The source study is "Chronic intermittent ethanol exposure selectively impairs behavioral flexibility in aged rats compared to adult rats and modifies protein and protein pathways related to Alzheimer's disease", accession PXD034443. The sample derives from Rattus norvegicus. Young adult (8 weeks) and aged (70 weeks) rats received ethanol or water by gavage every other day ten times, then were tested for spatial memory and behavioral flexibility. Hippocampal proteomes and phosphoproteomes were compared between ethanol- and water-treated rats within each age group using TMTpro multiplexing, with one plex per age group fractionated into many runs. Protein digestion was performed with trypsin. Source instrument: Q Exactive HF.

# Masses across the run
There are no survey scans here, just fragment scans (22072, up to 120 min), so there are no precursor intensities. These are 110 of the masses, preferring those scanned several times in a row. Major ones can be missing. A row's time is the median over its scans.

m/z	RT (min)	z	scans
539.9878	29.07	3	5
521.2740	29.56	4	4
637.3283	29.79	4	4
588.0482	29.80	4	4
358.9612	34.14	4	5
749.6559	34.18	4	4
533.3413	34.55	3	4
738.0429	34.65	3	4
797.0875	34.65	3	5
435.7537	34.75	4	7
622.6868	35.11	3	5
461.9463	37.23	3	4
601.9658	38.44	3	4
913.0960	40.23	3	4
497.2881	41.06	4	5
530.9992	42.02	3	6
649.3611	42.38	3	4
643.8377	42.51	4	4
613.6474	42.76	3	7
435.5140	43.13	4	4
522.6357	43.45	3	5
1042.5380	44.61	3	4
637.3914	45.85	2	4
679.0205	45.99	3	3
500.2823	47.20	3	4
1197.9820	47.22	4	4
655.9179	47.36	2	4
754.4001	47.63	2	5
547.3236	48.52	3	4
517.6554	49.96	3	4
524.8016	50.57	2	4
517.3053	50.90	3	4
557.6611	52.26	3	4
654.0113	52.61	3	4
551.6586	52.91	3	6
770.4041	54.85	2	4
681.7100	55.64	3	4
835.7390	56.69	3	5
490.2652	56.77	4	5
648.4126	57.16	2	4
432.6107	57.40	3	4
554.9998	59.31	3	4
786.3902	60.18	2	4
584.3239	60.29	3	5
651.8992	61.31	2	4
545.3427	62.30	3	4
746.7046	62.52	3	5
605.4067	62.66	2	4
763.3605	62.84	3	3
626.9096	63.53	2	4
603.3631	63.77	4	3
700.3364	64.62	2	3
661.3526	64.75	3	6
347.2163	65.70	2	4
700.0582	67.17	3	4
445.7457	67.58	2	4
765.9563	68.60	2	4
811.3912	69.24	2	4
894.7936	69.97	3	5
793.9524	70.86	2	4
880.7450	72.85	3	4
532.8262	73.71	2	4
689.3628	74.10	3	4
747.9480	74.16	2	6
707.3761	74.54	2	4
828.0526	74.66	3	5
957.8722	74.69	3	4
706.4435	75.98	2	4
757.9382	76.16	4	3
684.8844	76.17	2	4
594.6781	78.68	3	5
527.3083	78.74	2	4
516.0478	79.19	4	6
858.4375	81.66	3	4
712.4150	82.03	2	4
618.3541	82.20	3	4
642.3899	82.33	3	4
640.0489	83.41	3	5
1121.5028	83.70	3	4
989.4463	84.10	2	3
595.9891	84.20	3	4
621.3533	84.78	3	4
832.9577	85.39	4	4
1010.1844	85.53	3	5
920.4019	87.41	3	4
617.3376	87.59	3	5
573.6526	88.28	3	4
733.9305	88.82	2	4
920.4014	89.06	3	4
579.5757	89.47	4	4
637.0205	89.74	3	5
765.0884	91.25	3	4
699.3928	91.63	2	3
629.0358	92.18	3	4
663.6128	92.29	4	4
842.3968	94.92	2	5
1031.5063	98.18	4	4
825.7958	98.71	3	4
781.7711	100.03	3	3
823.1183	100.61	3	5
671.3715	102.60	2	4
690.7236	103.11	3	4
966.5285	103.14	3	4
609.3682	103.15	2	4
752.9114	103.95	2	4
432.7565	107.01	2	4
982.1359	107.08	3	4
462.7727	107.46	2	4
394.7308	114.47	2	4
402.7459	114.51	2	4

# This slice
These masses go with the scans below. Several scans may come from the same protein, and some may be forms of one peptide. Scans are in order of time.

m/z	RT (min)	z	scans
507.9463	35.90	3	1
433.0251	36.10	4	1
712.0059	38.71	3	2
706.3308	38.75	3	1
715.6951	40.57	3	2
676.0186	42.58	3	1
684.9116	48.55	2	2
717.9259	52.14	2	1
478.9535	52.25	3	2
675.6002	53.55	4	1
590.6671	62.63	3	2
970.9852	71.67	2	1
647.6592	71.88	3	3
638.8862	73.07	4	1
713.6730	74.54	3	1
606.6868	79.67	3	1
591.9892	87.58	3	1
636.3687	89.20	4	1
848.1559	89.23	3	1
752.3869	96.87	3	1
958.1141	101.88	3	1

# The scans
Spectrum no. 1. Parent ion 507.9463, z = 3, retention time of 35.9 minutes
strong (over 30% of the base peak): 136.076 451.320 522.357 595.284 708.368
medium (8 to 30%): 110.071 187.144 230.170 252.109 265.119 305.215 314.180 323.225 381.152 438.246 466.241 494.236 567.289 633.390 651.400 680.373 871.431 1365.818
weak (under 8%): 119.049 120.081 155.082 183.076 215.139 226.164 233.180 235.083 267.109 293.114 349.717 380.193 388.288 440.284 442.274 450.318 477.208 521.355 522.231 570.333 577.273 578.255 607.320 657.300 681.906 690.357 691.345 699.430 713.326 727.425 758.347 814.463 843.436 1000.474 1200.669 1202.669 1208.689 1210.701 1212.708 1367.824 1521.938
Assignments:
110.071 → imm(H)
136.076 → imm(Y)
187.144 → a2
215.139 → b2
226.164 → y1^2+
252.109 → int(NH)
265.119 → int(YE-28)
267.109 → int(HE)
293.114 → int(YE)
305.215 → intact tag
380.193 → int(HEI)
381.152 → int(NHE)
438.246 → a4
451.320 → y1
466.241 → b4
494.236 → int(LNHE)
522.357 → y2
567.289 → a5
577.273 → b5-18
578.255 → b5-17
595.284 → b5
633.390 → y3-18
651.400 → y3
680.373 → a6
690.357 → b6-18
691.345 → b6-17
708.368 → b6
814.463 → y4
843.436 → a7
871.431 → b7
1000.474 → b8
Potential peptides:
- TLNHEIYEAK[+304.2071] - very high, 99%
Source protein: Amine oxidase [flavin-containing] B (Maob, P19643)

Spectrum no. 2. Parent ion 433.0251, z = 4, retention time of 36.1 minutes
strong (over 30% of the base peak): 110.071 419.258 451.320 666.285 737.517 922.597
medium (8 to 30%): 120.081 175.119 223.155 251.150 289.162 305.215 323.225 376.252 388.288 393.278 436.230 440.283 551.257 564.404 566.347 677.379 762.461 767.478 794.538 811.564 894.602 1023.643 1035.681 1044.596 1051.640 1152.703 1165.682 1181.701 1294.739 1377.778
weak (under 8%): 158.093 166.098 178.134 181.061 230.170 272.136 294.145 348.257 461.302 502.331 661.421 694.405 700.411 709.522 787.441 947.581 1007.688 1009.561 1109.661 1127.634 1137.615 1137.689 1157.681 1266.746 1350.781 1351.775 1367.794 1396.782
Assignments:
305.215 → intact tag
451.320 → y1
564.404 → y2
661.421 → y3-17
709.522 → a1
737.517 → b1
794.538 → b2
894.602 → a3
922.597 → b3
1023.643 → a4
1051.640 → b4
1137.689 → a5
1165.682 → b5
Potential peptides:
- [+304.2071]-K[+304.2071]GQENLK[+304.2071] - very high, 99%
Source protein: Striatin (Strn, P70483) (or a close relative)

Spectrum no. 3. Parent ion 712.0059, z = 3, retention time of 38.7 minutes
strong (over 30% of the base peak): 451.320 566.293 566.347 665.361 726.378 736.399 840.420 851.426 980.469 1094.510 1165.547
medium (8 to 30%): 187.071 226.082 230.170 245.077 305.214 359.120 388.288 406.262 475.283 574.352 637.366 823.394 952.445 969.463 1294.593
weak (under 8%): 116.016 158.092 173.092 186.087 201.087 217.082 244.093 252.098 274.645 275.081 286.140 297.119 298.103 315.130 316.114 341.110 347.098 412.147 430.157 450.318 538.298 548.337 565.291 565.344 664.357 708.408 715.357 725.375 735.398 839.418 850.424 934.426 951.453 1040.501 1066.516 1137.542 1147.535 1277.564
Assignments:
158.092 → int(NA-28)
173.092 → int(AE-28)
186.087 → int(NA)
187.071 → int(AD)
201.087 → int(AE)
217.082 → int(DE-28)
226.082 → int(EN-18)
244.093 → int(EN)
245.077 → int(DE)
275.081 → int(NC[+57.0215])
286.140 → int(VAD)
297.119 → int(ENA-18)
298.103 → int(ADE-18)
305.214 → intact tag
315.130 → int(ENA)
316.114 → int(ADE)
341.110 → int(DEN-18)
359.120 → int(DEN)
406.262 → b1
430.157 → int(ADEN)
451.320 → y1
538.298 → a2
548.337 → y2-18
566.293 → b2
566.347 → y2
637.366 → a3
665.361 → b3
708.408 → a4
726.378 → y3
736.399 → b4
823.394 → y4-17
840.420 → y4
851.426 → b5
951.453 → y5-18
952.445 → y5-17
969.463 → y5
980.469 → b6
1040.501 → y6
1066.516 → a7
1094.510 → b7
1147.535 → b8-18
1165.547 → b8
1277.564 → b9-17
1294.593 → b9
Potential peptides:
- [+304.2071]-TC[+57.0215]VADENAENC[+57.0215]DK[+304.2071] - very high, 99%
Source protein: Albumin (Alb, P02770)

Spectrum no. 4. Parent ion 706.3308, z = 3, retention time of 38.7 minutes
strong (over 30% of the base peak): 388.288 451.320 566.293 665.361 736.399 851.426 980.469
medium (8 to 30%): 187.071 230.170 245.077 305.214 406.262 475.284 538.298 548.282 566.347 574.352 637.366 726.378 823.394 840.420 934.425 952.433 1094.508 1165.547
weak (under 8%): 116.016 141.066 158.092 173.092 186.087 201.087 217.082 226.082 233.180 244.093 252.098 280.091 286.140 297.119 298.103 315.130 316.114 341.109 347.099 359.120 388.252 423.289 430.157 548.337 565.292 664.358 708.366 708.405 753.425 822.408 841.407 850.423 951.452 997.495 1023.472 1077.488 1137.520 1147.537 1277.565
Assignments: none made
Potential peptides: no peptide assigned

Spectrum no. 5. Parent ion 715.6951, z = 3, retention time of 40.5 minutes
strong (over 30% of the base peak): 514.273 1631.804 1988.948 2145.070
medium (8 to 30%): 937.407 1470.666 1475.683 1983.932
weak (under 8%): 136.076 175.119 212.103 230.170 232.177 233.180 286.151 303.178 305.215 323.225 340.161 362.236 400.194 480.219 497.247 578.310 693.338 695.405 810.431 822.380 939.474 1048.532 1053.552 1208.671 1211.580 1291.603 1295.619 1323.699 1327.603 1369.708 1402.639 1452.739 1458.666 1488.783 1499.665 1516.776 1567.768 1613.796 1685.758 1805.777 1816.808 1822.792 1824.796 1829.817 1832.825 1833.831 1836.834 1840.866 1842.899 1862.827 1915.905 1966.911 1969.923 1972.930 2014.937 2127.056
Assignments:
175.119 → y1
212.103 → int(PN)
286.151 → y2-17
303.178 → y2
305.215 → intact tag
340.161 → int(PNQ)
362.236 → b1
400.194 → y3-17
497.247 → y4-17
514.273 → y4
578.310 → b3
693.338 → b4
695.405 → int(DK[+304.2071]F)
810.431 → int(DK[+304.2071]FD)
822.380 → b5
937.407 → b6
1208.671 → y7
1323.699 → y8
1369.708 → b7
1452.739 → y9
1488.783 → a8
1516.776 → b8
1567.768 → y10
1613.796 → b9-18
1631.804 → b9
1842.899 → b11
2145.070 → prec
Potential peptides:
- [+304.2071]-GSEDEDK[+304.2071]FDPNQR - very high, 99%
Source protein: ATP-dependent RNA helicase DHX29 (Dhx29, D3ZHW0)

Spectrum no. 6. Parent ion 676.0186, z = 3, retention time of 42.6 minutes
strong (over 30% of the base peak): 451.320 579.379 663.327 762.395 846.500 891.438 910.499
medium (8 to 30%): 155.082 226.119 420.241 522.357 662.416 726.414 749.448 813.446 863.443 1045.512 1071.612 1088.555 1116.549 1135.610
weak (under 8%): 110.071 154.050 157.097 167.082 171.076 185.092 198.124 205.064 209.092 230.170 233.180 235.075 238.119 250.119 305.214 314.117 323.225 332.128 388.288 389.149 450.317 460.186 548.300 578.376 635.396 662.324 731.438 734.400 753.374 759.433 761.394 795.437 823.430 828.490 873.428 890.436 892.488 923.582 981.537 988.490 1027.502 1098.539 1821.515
Assignments:
155.082 → int(PG)
157.097 → int(PS-28)
167.082 → int(PS-18)
185.092 → int(PS)
205.064 → int(M[+15.9949]G)
226.119 → int(PGA)
235.075 → int(SM[+15.9949])
305.214 → intact tag
314.117 → int(PSM[+15.9949]-18)
332.128 → int(PSM[+15.9949])
389.149 → int(PSM[+15.9949]G)
420.241 → b1
451.320 → y1
460.186 → int(PSM[+15.9949]GA)
522.357 → y2
548.300 → b2
579.379 → y3
662.416 → y4-64
663.327 → b3
726.414 → y4
734.400 → a4
749.448 → y5-64
762.395 → b4
795.437 → y5-18
813.446 → y5
846.500 → y6-64
863.443 → a5
873.428 → b5-18
891.438 → b5
892.488 → y6-18
910.499 → y6
981.537 → y7
988.490 → b6
1027.502 → b7-18
1045.512 → b7
1071.612 → y9-64
1088.555 → a8
1098.539 → b8-18
1116.549 → b8
1135.610 → y9
Potential peptides:
- [+304.2071]-DQDVEPGAPSM[+15.9949]GAK[+304.2071] - very high, 99%
Source protein: Bifunctional glutamate/proline--tRNA ligase (Eprs1, A0A8I6GJ92)

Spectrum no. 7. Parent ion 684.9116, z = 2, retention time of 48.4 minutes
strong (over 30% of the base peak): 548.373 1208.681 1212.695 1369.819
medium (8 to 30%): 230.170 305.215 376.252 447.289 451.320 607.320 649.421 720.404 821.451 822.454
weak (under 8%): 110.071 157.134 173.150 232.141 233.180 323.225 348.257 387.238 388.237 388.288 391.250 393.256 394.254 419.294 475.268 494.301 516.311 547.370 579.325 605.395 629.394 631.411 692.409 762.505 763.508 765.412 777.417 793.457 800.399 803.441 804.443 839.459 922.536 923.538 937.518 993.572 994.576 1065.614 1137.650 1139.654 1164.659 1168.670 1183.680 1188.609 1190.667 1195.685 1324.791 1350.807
Assignments:
305.215 → intact tag
348.257 → a1
376.252 → b1
419.294 → a2
447.289 → b2
451.320 → y1
548.373 → y2
579.325 → a3
607.320 → b3
631.411 → y3-18
649.421 → y3
692.409 → a4
720.404 → b4
762.505 → y4
793.457 → a5
803.441 → b5-18
821.451 → b5
922.536 → y5
993.572 → y6
Potential peptides:
- [+304.2071]-AAC[+57.0215]LTPK[+304.2071] - very high, 99%
Source protein: Albumin (Alb, P02770)

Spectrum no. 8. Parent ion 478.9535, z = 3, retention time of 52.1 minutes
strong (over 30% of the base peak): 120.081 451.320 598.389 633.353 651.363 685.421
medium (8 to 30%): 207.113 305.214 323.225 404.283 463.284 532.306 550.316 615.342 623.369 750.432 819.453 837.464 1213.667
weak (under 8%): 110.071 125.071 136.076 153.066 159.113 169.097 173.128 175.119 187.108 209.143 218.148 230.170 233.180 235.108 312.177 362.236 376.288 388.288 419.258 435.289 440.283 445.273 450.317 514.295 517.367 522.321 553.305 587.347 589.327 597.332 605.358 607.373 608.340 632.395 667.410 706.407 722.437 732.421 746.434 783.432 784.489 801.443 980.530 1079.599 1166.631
Assignments:
120.081 → imm(F)
159.113 → int(VS-28)
169.097 → int(VS-18)
187.108 → int(VS)
207.113 → int(SF-28)
235.108 → int(SF)
305.214 → intact tag
362.236 → b1
435.289 → a2
445.273 → b2-18
451.320 → y1
463.284 → b2
522.321 → a3
532.306 → b3-18
550.316 → b3
598.389 → y2
623.369 → a4
633.353 → b4-18
651.363 → b4
667.410 → y3-18
685.421 → y3
722.437 → a5
732.421 → b5-18
750.432 → b5
784.489 → y4
819.453 → b6-18
837.464 → b6
Potential peptides:
- [+304.2071]-GTSTVSFK[+304.2071] - very high, 99%
Source protein: Exocyst complex component 2 (Exoc2, O54921)

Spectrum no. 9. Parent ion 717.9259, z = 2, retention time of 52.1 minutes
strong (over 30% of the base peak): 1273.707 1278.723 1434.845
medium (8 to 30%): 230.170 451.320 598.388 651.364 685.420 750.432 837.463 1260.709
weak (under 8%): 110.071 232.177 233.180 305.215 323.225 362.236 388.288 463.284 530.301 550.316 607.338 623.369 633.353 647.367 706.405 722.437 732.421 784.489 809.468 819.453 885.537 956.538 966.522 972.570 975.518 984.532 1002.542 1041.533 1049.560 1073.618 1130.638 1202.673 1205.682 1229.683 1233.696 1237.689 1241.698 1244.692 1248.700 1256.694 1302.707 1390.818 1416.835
Same neutral mass as scan 8, at another charge and at about the same time. The peaks in common include scan 8's b3, b4, b5, b6, y1, y2, y3 and y4.
Assignments:
305.215 → intact tag
362.236 → b1
451.320 → y1
463.284 → b2
550.316 → b3
598.388 → y2
623.369 → a4
633.353 → b4-18
651.364 → b4
685.420 → y3
722.437 → a5
732.421 → b5-18
750.432 → b5
784.489 → y4
809.468 → a6
819.453 → b6-18
837.463 → b6
885.537 → y5
956.538 → a7
966.522 → b7-18
972.570 → y6
984.532 → b7
1073.618 → y7
1434.845 → prec
Potential peptides:
- [+304.2071]-GTSTVSFK[+304.2071] - very high, 99%
Source protein: Exocyst complex component 2 (Exoc2, O54921)

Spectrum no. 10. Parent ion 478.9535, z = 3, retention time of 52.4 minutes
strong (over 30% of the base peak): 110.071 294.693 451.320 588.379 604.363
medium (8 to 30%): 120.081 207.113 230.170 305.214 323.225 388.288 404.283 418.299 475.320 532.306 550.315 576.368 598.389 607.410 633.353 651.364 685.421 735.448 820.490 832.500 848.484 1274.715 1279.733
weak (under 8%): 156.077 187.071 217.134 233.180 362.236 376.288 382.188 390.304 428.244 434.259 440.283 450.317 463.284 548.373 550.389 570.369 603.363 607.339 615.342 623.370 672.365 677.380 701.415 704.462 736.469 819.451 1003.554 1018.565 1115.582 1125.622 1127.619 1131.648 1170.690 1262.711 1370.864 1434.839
The same precursor as scan 8 and at about the same time. Shared peaks include that scan's b1, b2, b3, b4, y1, y2 and y3.
Assignments:
120.081 → imm(F)
305.214 → intact tag
362.236 → b1
451.320 → y1
463.284 → b2
532.306 → b3-18
550.315 → b3
598.389 → y2
623.370 → a4
633.353 → b4-18
651.364 → b4
685.421 → y3
819.451 → b6-18
1434.839 → prec
Potential peptides:
- [+304.2071]-GTSTVSFK[+304.2071] - very high, 99%
Source protein: Exocyst complex component 2 (Exoc2, O54921)

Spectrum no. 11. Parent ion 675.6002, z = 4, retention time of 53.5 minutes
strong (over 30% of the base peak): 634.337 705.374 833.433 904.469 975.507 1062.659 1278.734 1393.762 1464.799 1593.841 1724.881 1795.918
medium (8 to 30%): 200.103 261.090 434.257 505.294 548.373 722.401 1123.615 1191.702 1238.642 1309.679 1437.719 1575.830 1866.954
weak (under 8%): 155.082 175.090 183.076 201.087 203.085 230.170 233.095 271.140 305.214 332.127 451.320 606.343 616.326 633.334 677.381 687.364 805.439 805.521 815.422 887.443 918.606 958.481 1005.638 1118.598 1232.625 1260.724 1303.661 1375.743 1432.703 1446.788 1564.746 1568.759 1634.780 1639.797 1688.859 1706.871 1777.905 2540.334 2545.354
Assignments:
175.090 → int(AM-28)
183.076 → int(AE-18)
200.103 → int(AQ)
201.087 → int(AE)
203.085 → int(AM)
233.095 → int(ME-28)
261.090 → int(ME)
271.140 → int(AQA)
305.214 → intact tag
332.127 → int(AME)
434.257 → b1
451.320 → y1
505.294 → b2
548.373 → y2
606.343 → a3
616.326 → b3-18
634.337 → b3
677.381 → a4
687.364 → b4-18
705.374 → b4
805.439 → a5
805.521 → y4
815.422 → b5-18
833.433 → b5
887.443 → b6-17
904.469 → b6
918.606 → y5
958.481 → b7-17
975.507 → b7
1005.638 → y6
1062.659 → y7
1191.702 → y8
1260.724 → y9-18
1278.734 → y9
1375.743 → y10-18
1393.762 → y10
1446.788 → y11-18
1464.799 → y11
1575.830 → y12-18
1593.841 → y12
1706.871 → y13-18
1724.881 → y13
1777.905 → y14-18
1795.918 → y14
1866.954 → y15
Potential peptides:
- [+304.2071]-EAEAQAAMEAN[+0.9840]SEGSLTRPK[+304.2071] - high, 95%
Source protein: Complexin-1 (Cplx1, P63041)

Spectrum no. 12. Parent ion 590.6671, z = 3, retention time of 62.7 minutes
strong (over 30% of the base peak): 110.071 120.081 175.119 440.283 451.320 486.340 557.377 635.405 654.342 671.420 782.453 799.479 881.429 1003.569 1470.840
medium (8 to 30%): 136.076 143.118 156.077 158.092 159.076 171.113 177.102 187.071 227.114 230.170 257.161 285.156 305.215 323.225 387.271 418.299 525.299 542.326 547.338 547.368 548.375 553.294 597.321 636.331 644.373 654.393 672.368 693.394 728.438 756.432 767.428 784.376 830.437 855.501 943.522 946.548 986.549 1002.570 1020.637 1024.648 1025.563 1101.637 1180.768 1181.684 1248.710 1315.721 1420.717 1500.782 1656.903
Assignments:
120.081 → imm(F)
136.076 → imm(Y)
158.092 → y1-17
175.119 → y1
257.161 → y2-17
285.156 → int(NAV)
305.215 → intact tag
387.271 → y3
418.299 → b1
486.340 → y4
557.377 → y5
654.393 → y6-17
671.420 → y6
767.428 → b4
782.453 → y7-17
799.479 → y7
946.548 → y8
986.549 → y9-17
1003.569 → y9
Potential peptides:
- [+304.2071]-LGEYGFQNAVLVR - very high, 98%
Source protein: Albumin (Alb, P02770)

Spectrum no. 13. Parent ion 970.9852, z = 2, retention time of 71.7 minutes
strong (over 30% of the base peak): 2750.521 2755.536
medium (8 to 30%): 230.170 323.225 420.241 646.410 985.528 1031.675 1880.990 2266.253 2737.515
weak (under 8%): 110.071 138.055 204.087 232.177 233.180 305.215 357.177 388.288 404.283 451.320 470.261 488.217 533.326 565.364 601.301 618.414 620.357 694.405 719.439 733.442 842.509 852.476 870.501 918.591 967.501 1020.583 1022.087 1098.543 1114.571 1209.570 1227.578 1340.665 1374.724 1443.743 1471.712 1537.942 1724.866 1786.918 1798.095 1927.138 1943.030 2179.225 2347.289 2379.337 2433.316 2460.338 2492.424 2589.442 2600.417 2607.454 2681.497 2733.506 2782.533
Assignments:
305.215 → intact tag
357.177 → b3
451.320 → y1
470.261 → b4
565.364 → y2
601.301 → b5
694.405 → y3
852.476 → y5
967.501 → y6
1098.543 → y7
1209.570 → y8-18
1227.578 → y8
1340.665 → y9
1471.712 → y10
Potential peptides:
- IDQLMIEMDGTENK[+304.2071] - high, 90%
Source protein: Alpha-enolase (Eno1, P04764)

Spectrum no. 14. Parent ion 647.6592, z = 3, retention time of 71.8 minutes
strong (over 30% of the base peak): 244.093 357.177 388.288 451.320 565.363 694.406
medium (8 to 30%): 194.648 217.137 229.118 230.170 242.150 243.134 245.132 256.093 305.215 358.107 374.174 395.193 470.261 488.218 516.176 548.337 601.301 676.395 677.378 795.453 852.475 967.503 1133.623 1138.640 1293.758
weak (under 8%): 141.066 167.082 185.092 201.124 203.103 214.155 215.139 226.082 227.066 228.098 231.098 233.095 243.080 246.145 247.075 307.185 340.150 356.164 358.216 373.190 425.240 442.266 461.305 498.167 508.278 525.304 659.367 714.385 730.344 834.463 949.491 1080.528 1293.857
The same neutral mass as scan 13, in a different charge state and at about the same time. Recurring here: that scan's b3, b4, b5, y1, y2, y3, y5 and y6.
Assignments:
201.124 → a2
203.103 → int(TE-28)
214.155 → int(QL-28)
215.139 → int(IE-28)
217.137 → int(LM-28)
229.118 → b2
231.098 → int(TE)
242.150 → int(QL)
243.134 → int(IE)
244.093 → int(DQ)
245.132 → int(LM)
247.075 → int(MD)
305.215 → intact tag
340.150 → b3-17
356.164 → int(MIE-18)
357.177 → b3
358.216 → int(LMI)
373.190 → int(QLM)
374.174 → int(MIE)
442.266 → a4
451.320 → y1
470.261 → b4
488.218 → int(DQLM)
548.337 → y2-17
565.363 → y2
601.301 → b5
676.395 → y3-18
677.378 → y3-17
694.406 → y3
714.385 → b6
795.453 → y4
834.463 → y5-18
852.475 → y5
949.491 → y6-18
967.503 → y6
1080.528 → y7-18
Potential peptides:
- IDQLMIEMDGTENK[+304.2071] - very high, 99%
Source protein: Alpha-enolase (Eno1, P04764)

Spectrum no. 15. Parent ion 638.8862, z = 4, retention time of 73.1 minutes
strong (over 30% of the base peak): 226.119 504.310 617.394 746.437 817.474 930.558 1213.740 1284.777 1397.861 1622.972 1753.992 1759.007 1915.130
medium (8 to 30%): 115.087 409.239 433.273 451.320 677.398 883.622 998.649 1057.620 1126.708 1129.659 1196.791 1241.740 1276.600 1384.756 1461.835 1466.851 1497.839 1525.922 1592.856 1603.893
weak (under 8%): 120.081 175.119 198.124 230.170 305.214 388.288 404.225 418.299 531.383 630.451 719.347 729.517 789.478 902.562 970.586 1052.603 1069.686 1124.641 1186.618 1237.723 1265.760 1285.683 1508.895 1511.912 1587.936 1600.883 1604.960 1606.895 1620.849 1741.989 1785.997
Assignments:
198.124 → int(PQ-28)
226.119 → int(PQ)
305.214 → intact tag
433.273 → b1
451.320 → y1
504.310 → b2
617.394 → b3
746.437 → b4
789.478 → a5
817.474 → b5
883.622 → y2
902.562 → a6
930.558 → b6
998.649 → y3
1069.686 → y4
1126.708 → y5
1213.740 → y6
1284.777 → y7
1397.861 → y8
1508.895 → y9-17
1525.922 → y9
1604.960 → y10-18
1622.972 → y10
Potential peptides:
- [+304.2071]-QALEALPQLASGADK[+304.2071]K[+304.2071] - very high, 99%
Source protein: Exocyst complex component 2 (Exoc2, O54921)

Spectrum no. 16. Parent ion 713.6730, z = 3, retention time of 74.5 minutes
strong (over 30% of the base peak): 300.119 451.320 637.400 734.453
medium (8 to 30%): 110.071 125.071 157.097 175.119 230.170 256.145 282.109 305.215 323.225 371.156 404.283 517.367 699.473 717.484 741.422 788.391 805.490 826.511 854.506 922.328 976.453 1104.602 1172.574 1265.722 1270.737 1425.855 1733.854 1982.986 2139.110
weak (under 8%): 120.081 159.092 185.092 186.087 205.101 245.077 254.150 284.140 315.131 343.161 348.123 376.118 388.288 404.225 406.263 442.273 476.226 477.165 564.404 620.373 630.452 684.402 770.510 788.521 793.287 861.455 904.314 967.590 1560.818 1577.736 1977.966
Assignments:
159.092 → imm(W)
205.101 → a2
282.109 → int(PSD-18)
300.119 → int(PSD)
305.215 → intact tag
315.131 → int(GQE)
348.123 → b3
371.156 → int(PSDA)
376.118 → int(MDE)
451.320 → y1
477.165 → b4
620.373 → y2-17
637.400 → y2
734.453 → y3
793.287 → b7
805.490 → y4
904.314 → b8-18
922.328 → b8
1104.602 → y7
Potential peptides:
- TMDEMGQEIPSDAPWK[+304.2071] - very high, 99%
Source protein: Amine oxidase [flavin-containing] B (Maob, P19643)

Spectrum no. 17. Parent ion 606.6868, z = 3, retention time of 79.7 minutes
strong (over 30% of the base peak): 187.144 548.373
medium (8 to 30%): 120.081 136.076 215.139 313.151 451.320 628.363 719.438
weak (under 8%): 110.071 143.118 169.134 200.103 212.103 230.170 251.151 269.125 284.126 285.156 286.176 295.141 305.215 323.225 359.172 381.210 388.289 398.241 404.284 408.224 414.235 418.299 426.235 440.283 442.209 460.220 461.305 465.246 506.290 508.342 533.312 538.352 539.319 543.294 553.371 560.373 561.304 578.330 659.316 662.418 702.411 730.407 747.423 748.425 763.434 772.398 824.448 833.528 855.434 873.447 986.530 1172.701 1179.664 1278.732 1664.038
Assignments:
120.081 → imm(F)
187.144 → a2
200.103 → int(AQ)
212.103 → int(PN)
215.139 → b2
269.125 → int(GNP)
285.156 → int(LGN)
286.176 → b3
295.141 → int(PNT-18)
305.215 → intact tag
313.151 → int(PNT)
359.172 → int(FPN)
398.241 → int(LLGN)
414.235 → b4
426.235 → int(PNTL)
451.320 → y1
460.220 → int(FPNT)
533.312 → a5
539.319 → int(PNTLL)
543.294 → b5-18
548.373 → y2
561.304 → b5
662.418 → y3
702.411 → y4-17
719.438 → y4
772.398 → b7
855.434 → b8-18
873.447 → b8
986.530 → b9
Potential peptides:
- TLAQFPNTLLGNPK[+304.2071] - very high, 99%
Source protein: Potassium voltage-gated channel subfamily A member 1 (Kcna1, P10499)

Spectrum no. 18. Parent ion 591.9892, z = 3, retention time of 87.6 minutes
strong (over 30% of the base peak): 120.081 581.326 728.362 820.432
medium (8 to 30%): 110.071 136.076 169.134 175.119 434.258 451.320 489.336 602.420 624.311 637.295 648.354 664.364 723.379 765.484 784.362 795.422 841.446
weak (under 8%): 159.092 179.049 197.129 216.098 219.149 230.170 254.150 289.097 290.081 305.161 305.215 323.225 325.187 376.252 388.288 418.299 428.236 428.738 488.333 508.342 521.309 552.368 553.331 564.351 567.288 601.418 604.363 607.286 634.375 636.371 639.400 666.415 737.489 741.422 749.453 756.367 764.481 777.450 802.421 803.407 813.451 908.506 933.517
Assignments:
120.081 → imm(F)
169.134 → int(PV-28)
175.119 → y1
197.129 → int(PV)
216.098 → int(GAS)
254.150 → int(PVG)
305.161 → y2-17
305.215 → intact tag
325.187 → int(PVGA)
434.258 → b1
553.331 → a2
567.288 → y5
581.326 → b2
607.286 → y6-17
624.311 → y6
664.364 → b3-64
723.379 → y7
728.362 → b3
777.450 → b4-64
802.421 → y8-18
803.407 → y8-17
813.451 → a4
820.432 → y8
841.446 → b4
933.517 → y9
Potential peptides:
- [+304.2071]-EFM[+15.9949]ILPVGASSFR - very high, 99%
Source protein: Alpha-enolase (Eno1, P04764)

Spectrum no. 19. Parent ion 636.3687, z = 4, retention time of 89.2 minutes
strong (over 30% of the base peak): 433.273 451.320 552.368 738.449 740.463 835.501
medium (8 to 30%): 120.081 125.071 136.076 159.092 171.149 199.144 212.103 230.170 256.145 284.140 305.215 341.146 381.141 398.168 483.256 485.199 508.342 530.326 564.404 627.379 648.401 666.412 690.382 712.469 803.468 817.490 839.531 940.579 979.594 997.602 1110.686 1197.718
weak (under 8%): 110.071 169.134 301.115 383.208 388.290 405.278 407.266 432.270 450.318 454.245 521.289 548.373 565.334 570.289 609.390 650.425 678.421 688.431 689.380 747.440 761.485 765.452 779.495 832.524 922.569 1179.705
Assignments:
159.092 → imm(W)
212.103 → int(PN)
256.145 → int(PW-28)
284.140 → int(PW)
301.115 → int(NEG)
305.215 → intact tag
341.146 → int(PNE)
398.168 → int(PNEG)
405.278 → a1
407.266 → int(PPLV)
433.273 → b1
451.320 → y1
454.245 → int(GIPW)
530.326 → b2
552.368 → y2
565.334 → int(PPLVTG)
627.379 → b3
712.469 → a4
738.449 → y3
740.463 → b4
817.490 → y4-18
835.501 → y4
839.531 → b5
922.569 → b6-18
940.579 → b6
979.594 → b7-18
997.602 → b7
1110.686 → b8
1179.705 → b9-18
1197.718 → b9
Potential peptides:
- [+304.2071]-QPPLVTGISPNEGIPWTK[+304.2071] - very high, 99%
Source protein: Exocyst complex component 2 (Exoc2, O54921)

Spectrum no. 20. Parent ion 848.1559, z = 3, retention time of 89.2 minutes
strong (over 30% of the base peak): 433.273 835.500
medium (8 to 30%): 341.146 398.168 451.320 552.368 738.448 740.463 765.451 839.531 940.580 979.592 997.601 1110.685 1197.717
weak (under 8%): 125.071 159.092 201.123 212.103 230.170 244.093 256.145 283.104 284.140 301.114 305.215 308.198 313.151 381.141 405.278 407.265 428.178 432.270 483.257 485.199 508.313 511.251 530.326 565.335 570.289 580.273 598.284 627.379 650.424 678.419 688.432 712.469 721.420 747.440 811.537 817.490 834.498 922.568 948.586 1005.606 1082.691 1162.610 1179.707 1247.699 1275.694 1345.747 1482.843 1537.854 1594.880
The same neutral mass as scan 19, at another charge and at about the same time. Shared peaks include that scan's b6, b7, b8, b9, y1, y2, y3 and y4.
Assignments:
159.092 → imm(W)
201.123 → int(VT)
212.103 → int(PN)
244.093 → int(NE)
256.145 → int(PW-28)
283.104 → int(NEG-18)
284.140 → int(PW)
301.114 → int(NEG)
305.215 → intact tag
308.198 → int(PPL)
341.146 → int(PNE)
398.168 → int(PNEG)
405.278 → a1
407.265 → int(PPLV)
428.178 → int(SPNE)
433.273 → b1
451.320 → y1
508.313 → int(PPLVT)
511.251 → int(PNEGI)
530.326 → b2
552.368 → y2
565.335 → int(PPLVTG)
627.379 → b3
712.469 → a4
721.420 → y3-17
738.448 → y3
740.463 → b4
811.537 → a5
817.490 → y4-18
835.500 → y4
839.531 → b5
922.568 → b6-18
940.580 → b6
948.586 → y5
979.592 → b7-18
997.601 → b7
1005.606 → y6
1082.691 → a8
1110.685 → b8
1179.707 → b9-18
1197.717 → b9
1345.747 → y9
1537.854 → b12
1594.880 → b13
Potential peptides:
- [+304.2071]-QPPLVTGISPNEGIPWTK[+304.2071] - very high, 99%
Source protein: Exocyst complex component 2 (Exoc2, O54921)

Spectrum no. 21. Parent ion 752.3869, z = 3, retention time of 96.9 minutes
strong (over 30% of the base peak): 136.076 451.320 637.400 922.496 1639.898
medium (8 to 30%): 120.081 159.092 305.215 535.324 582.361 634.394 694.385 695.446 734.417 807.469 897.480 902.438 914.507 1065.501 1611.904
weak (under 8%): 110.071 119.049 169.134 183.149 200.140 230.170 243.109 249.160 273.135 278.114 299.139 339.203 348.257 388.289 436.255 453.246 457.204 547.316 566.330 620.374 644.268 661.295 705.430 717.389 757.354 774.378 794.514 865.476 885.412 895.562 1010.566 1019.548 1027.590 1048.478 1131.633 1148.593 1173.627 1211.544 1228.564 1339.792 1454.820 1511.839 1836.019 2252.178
Assignments:
120.081 → imm(F)
136.076 → imm(Y)
159.092 → imm(W)
278.114 → int(YN)
305.215 → intact tag
451.320 → y1
620.374 → y2-17
637.400 → y2
644.268 → b7-17
661.295 → b7
734.417 → y3-17
757.354 → b8-17
774.378 → b8
885.412 → b9-17
897.480 → y4-17
902.438 → b9
914.507 → y4
1010.566 → y5-17
1027.590 → y5
1048.478 → b10-17
1065.501 → b10
1173.627 → y6-17
1211.544 → b11-17
1228.564 → b11
Potential peptides:
- FGIGDGNLQYYLYNWK[+304.2071] - very high, 99%
Source protein: Glycylpeptide N-tetradecanoyltransferase 1 (Nmt1, Q8K1Q0)

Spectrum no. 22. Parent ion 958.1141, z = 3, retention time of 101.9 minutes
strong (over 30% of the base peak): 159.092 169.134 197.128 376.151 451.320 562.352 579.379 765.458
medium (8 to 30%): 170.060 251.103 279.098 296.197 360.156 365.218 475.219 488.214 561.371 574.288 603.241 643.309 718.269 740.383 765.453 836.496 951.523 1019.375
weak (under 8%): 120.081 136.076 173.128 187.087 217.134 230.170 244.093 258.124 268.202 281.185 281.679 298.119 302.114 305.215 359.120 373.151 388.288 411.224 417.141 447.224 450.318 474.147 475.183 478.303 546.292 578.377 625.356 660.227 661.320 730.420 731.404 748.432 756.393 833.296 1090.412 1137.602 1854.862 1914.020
Assignments:
120.081 → imm(F)
136.076 → imm(Y)
159.092 → imm(W)
169.134 → int(PV-28)
197.128 → int(PV)
244.093 → int(DQ)
251.103 → a2
258.124 → int(AW)
279.098 → b2
281.679 → y2-17^2+
296.197 → int(PVV)
302.114 → int(DW)
305.215 → intact tag
359.120 → int(DQD)
360.156 → int(DPF)
373.151 → int(WDA)
376.151 → b3
417.141 → int(DDW)
447.224 → a4
451.320 → y1
474.147 → int(DQDD)
475.183 → int(DPFD)
475.219 → b4
488.214 → int(PFDQ)
546.292 → a5
561.371 → y2-18
562.352 → y2-17
574.288 → b5
579.379 → y2
603.241 → int(PFDQD)
625.356 → int(PVVSIE)
643.309 → b6-18
661.320 → b6
718.269 → int(PFDQDD)
748.432 → y3-17
756.393 → b7-18
765.458 → y3
836.496 → y4
951.523 → y5
1137.602 → y6
1854.862 → y12
Potential peptides:
- DYPVVSIEDPFDQDDWDAWQK[+304.2071] - very high, 99%
Source protein: Alpha-enolase (Eno1, P04764)

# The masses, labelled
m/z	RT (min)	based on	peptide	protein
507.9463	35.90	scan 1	TLNHEIYEAK[+304.2071]	Maob
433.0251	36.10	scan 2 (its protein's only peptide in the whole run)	[+304.2071]-K[+304.2071]GQENLK[+304.2071]	Strn (or a close relative) (rests on one peptide)
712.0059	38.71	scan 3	[+304.2071]-TC[+57.0215]VADENAENC[+57.0215]DK[+304.2071]	Alb
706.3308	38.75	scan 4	no label	-
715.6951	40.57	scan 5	[+304.2071]-GSEDEDK[+304.2071]FDPNQR	Dhx29
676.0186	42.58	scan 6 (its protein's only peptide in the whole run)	[+304.2071]-DQDVEPGAPSM[+15.9949]GAK[+304.2071]	Eprs1 (rests on one peptide)
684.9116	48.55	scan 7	[+304.2071]-AAC[+57.0215]LTPK[+304.2071]	Alb
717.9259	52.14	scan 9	[+304.2071]-GTSTVSFK[+304.2071]	Exoc2
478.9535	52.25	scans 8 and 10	[+304.2071]-GTSTVSFK[+304.2071]	Exoc2
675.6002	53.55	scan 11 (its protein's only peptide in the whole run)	[+304.2071]-EAEAQAAMEAN[+0.9840]SEGSLTRPK[+304.2071]	Cplx1 (rests on one peptide)
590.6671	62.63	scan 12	[+304.2071]-LGEYGFQNAVLVR	Alb
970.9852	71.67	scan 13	IDQLMIEMDGTENK[+304.2071]	Eno1
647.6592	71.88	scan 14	IDQLMIEMDGTENK[+304.2071]	Eno1
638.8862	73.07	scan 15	[+304.2071]-QALEALPQLASGADK[+304.2071]K[+304.2071]	Exoc2
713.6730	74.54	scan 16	TMDEMGQEIPSDAPWK[+304.2071]	Maob
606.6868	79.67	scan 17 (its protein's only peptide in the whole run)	TLAQFPNTLLGNPK[+304.2071]	Kcna1 (rests on one peptide)
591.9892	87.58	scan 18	[+304.2071]-EFM[+15.9949]ILPVGASSFR	Eno1
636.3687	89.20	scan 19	[+304.2071]-QPPLVTGISPNEGIPWTK[+304.2071]	Exoc2
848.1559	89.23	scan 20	[+304.2071]-QPPLVTGISPNEGIPWTK[+304.2071]	Exoc2
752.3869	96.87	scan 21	FGIGDGNLQYYLYNWK[+304.2071]	Nmt1
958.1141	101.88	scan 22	DYPVVSIEDPFDQDDWDAWQK[+304.2071]	Eno1

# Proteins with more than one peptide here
- Scans 1 and 16: 2 peptides of Amine oxidase [flavin-containing] B (Maob, P19643). These scans cover residues 121-136 and 249-258 of its 520 residues.
- Scans 3, 7 and 12: 3 peptides of Albumin (Alb, P02770). These scans cover residues 76-88, 199-205 and 422-434 of its 608 residues.
- Scans 8, 9, 10, 15, 19 and 20: 3 peptides of Exocyst complex component 2 (Exoc2, O54921). These scans cover residues 6-23, 84-91 and 879-894 of its 924 residues.
- Scans 13, 14, 18 and 22: 3 peptides of Alpha-enolase (Eno1, P04764). These scans cover residues 90-103, 167-179 and 286-306 of its 434 residues.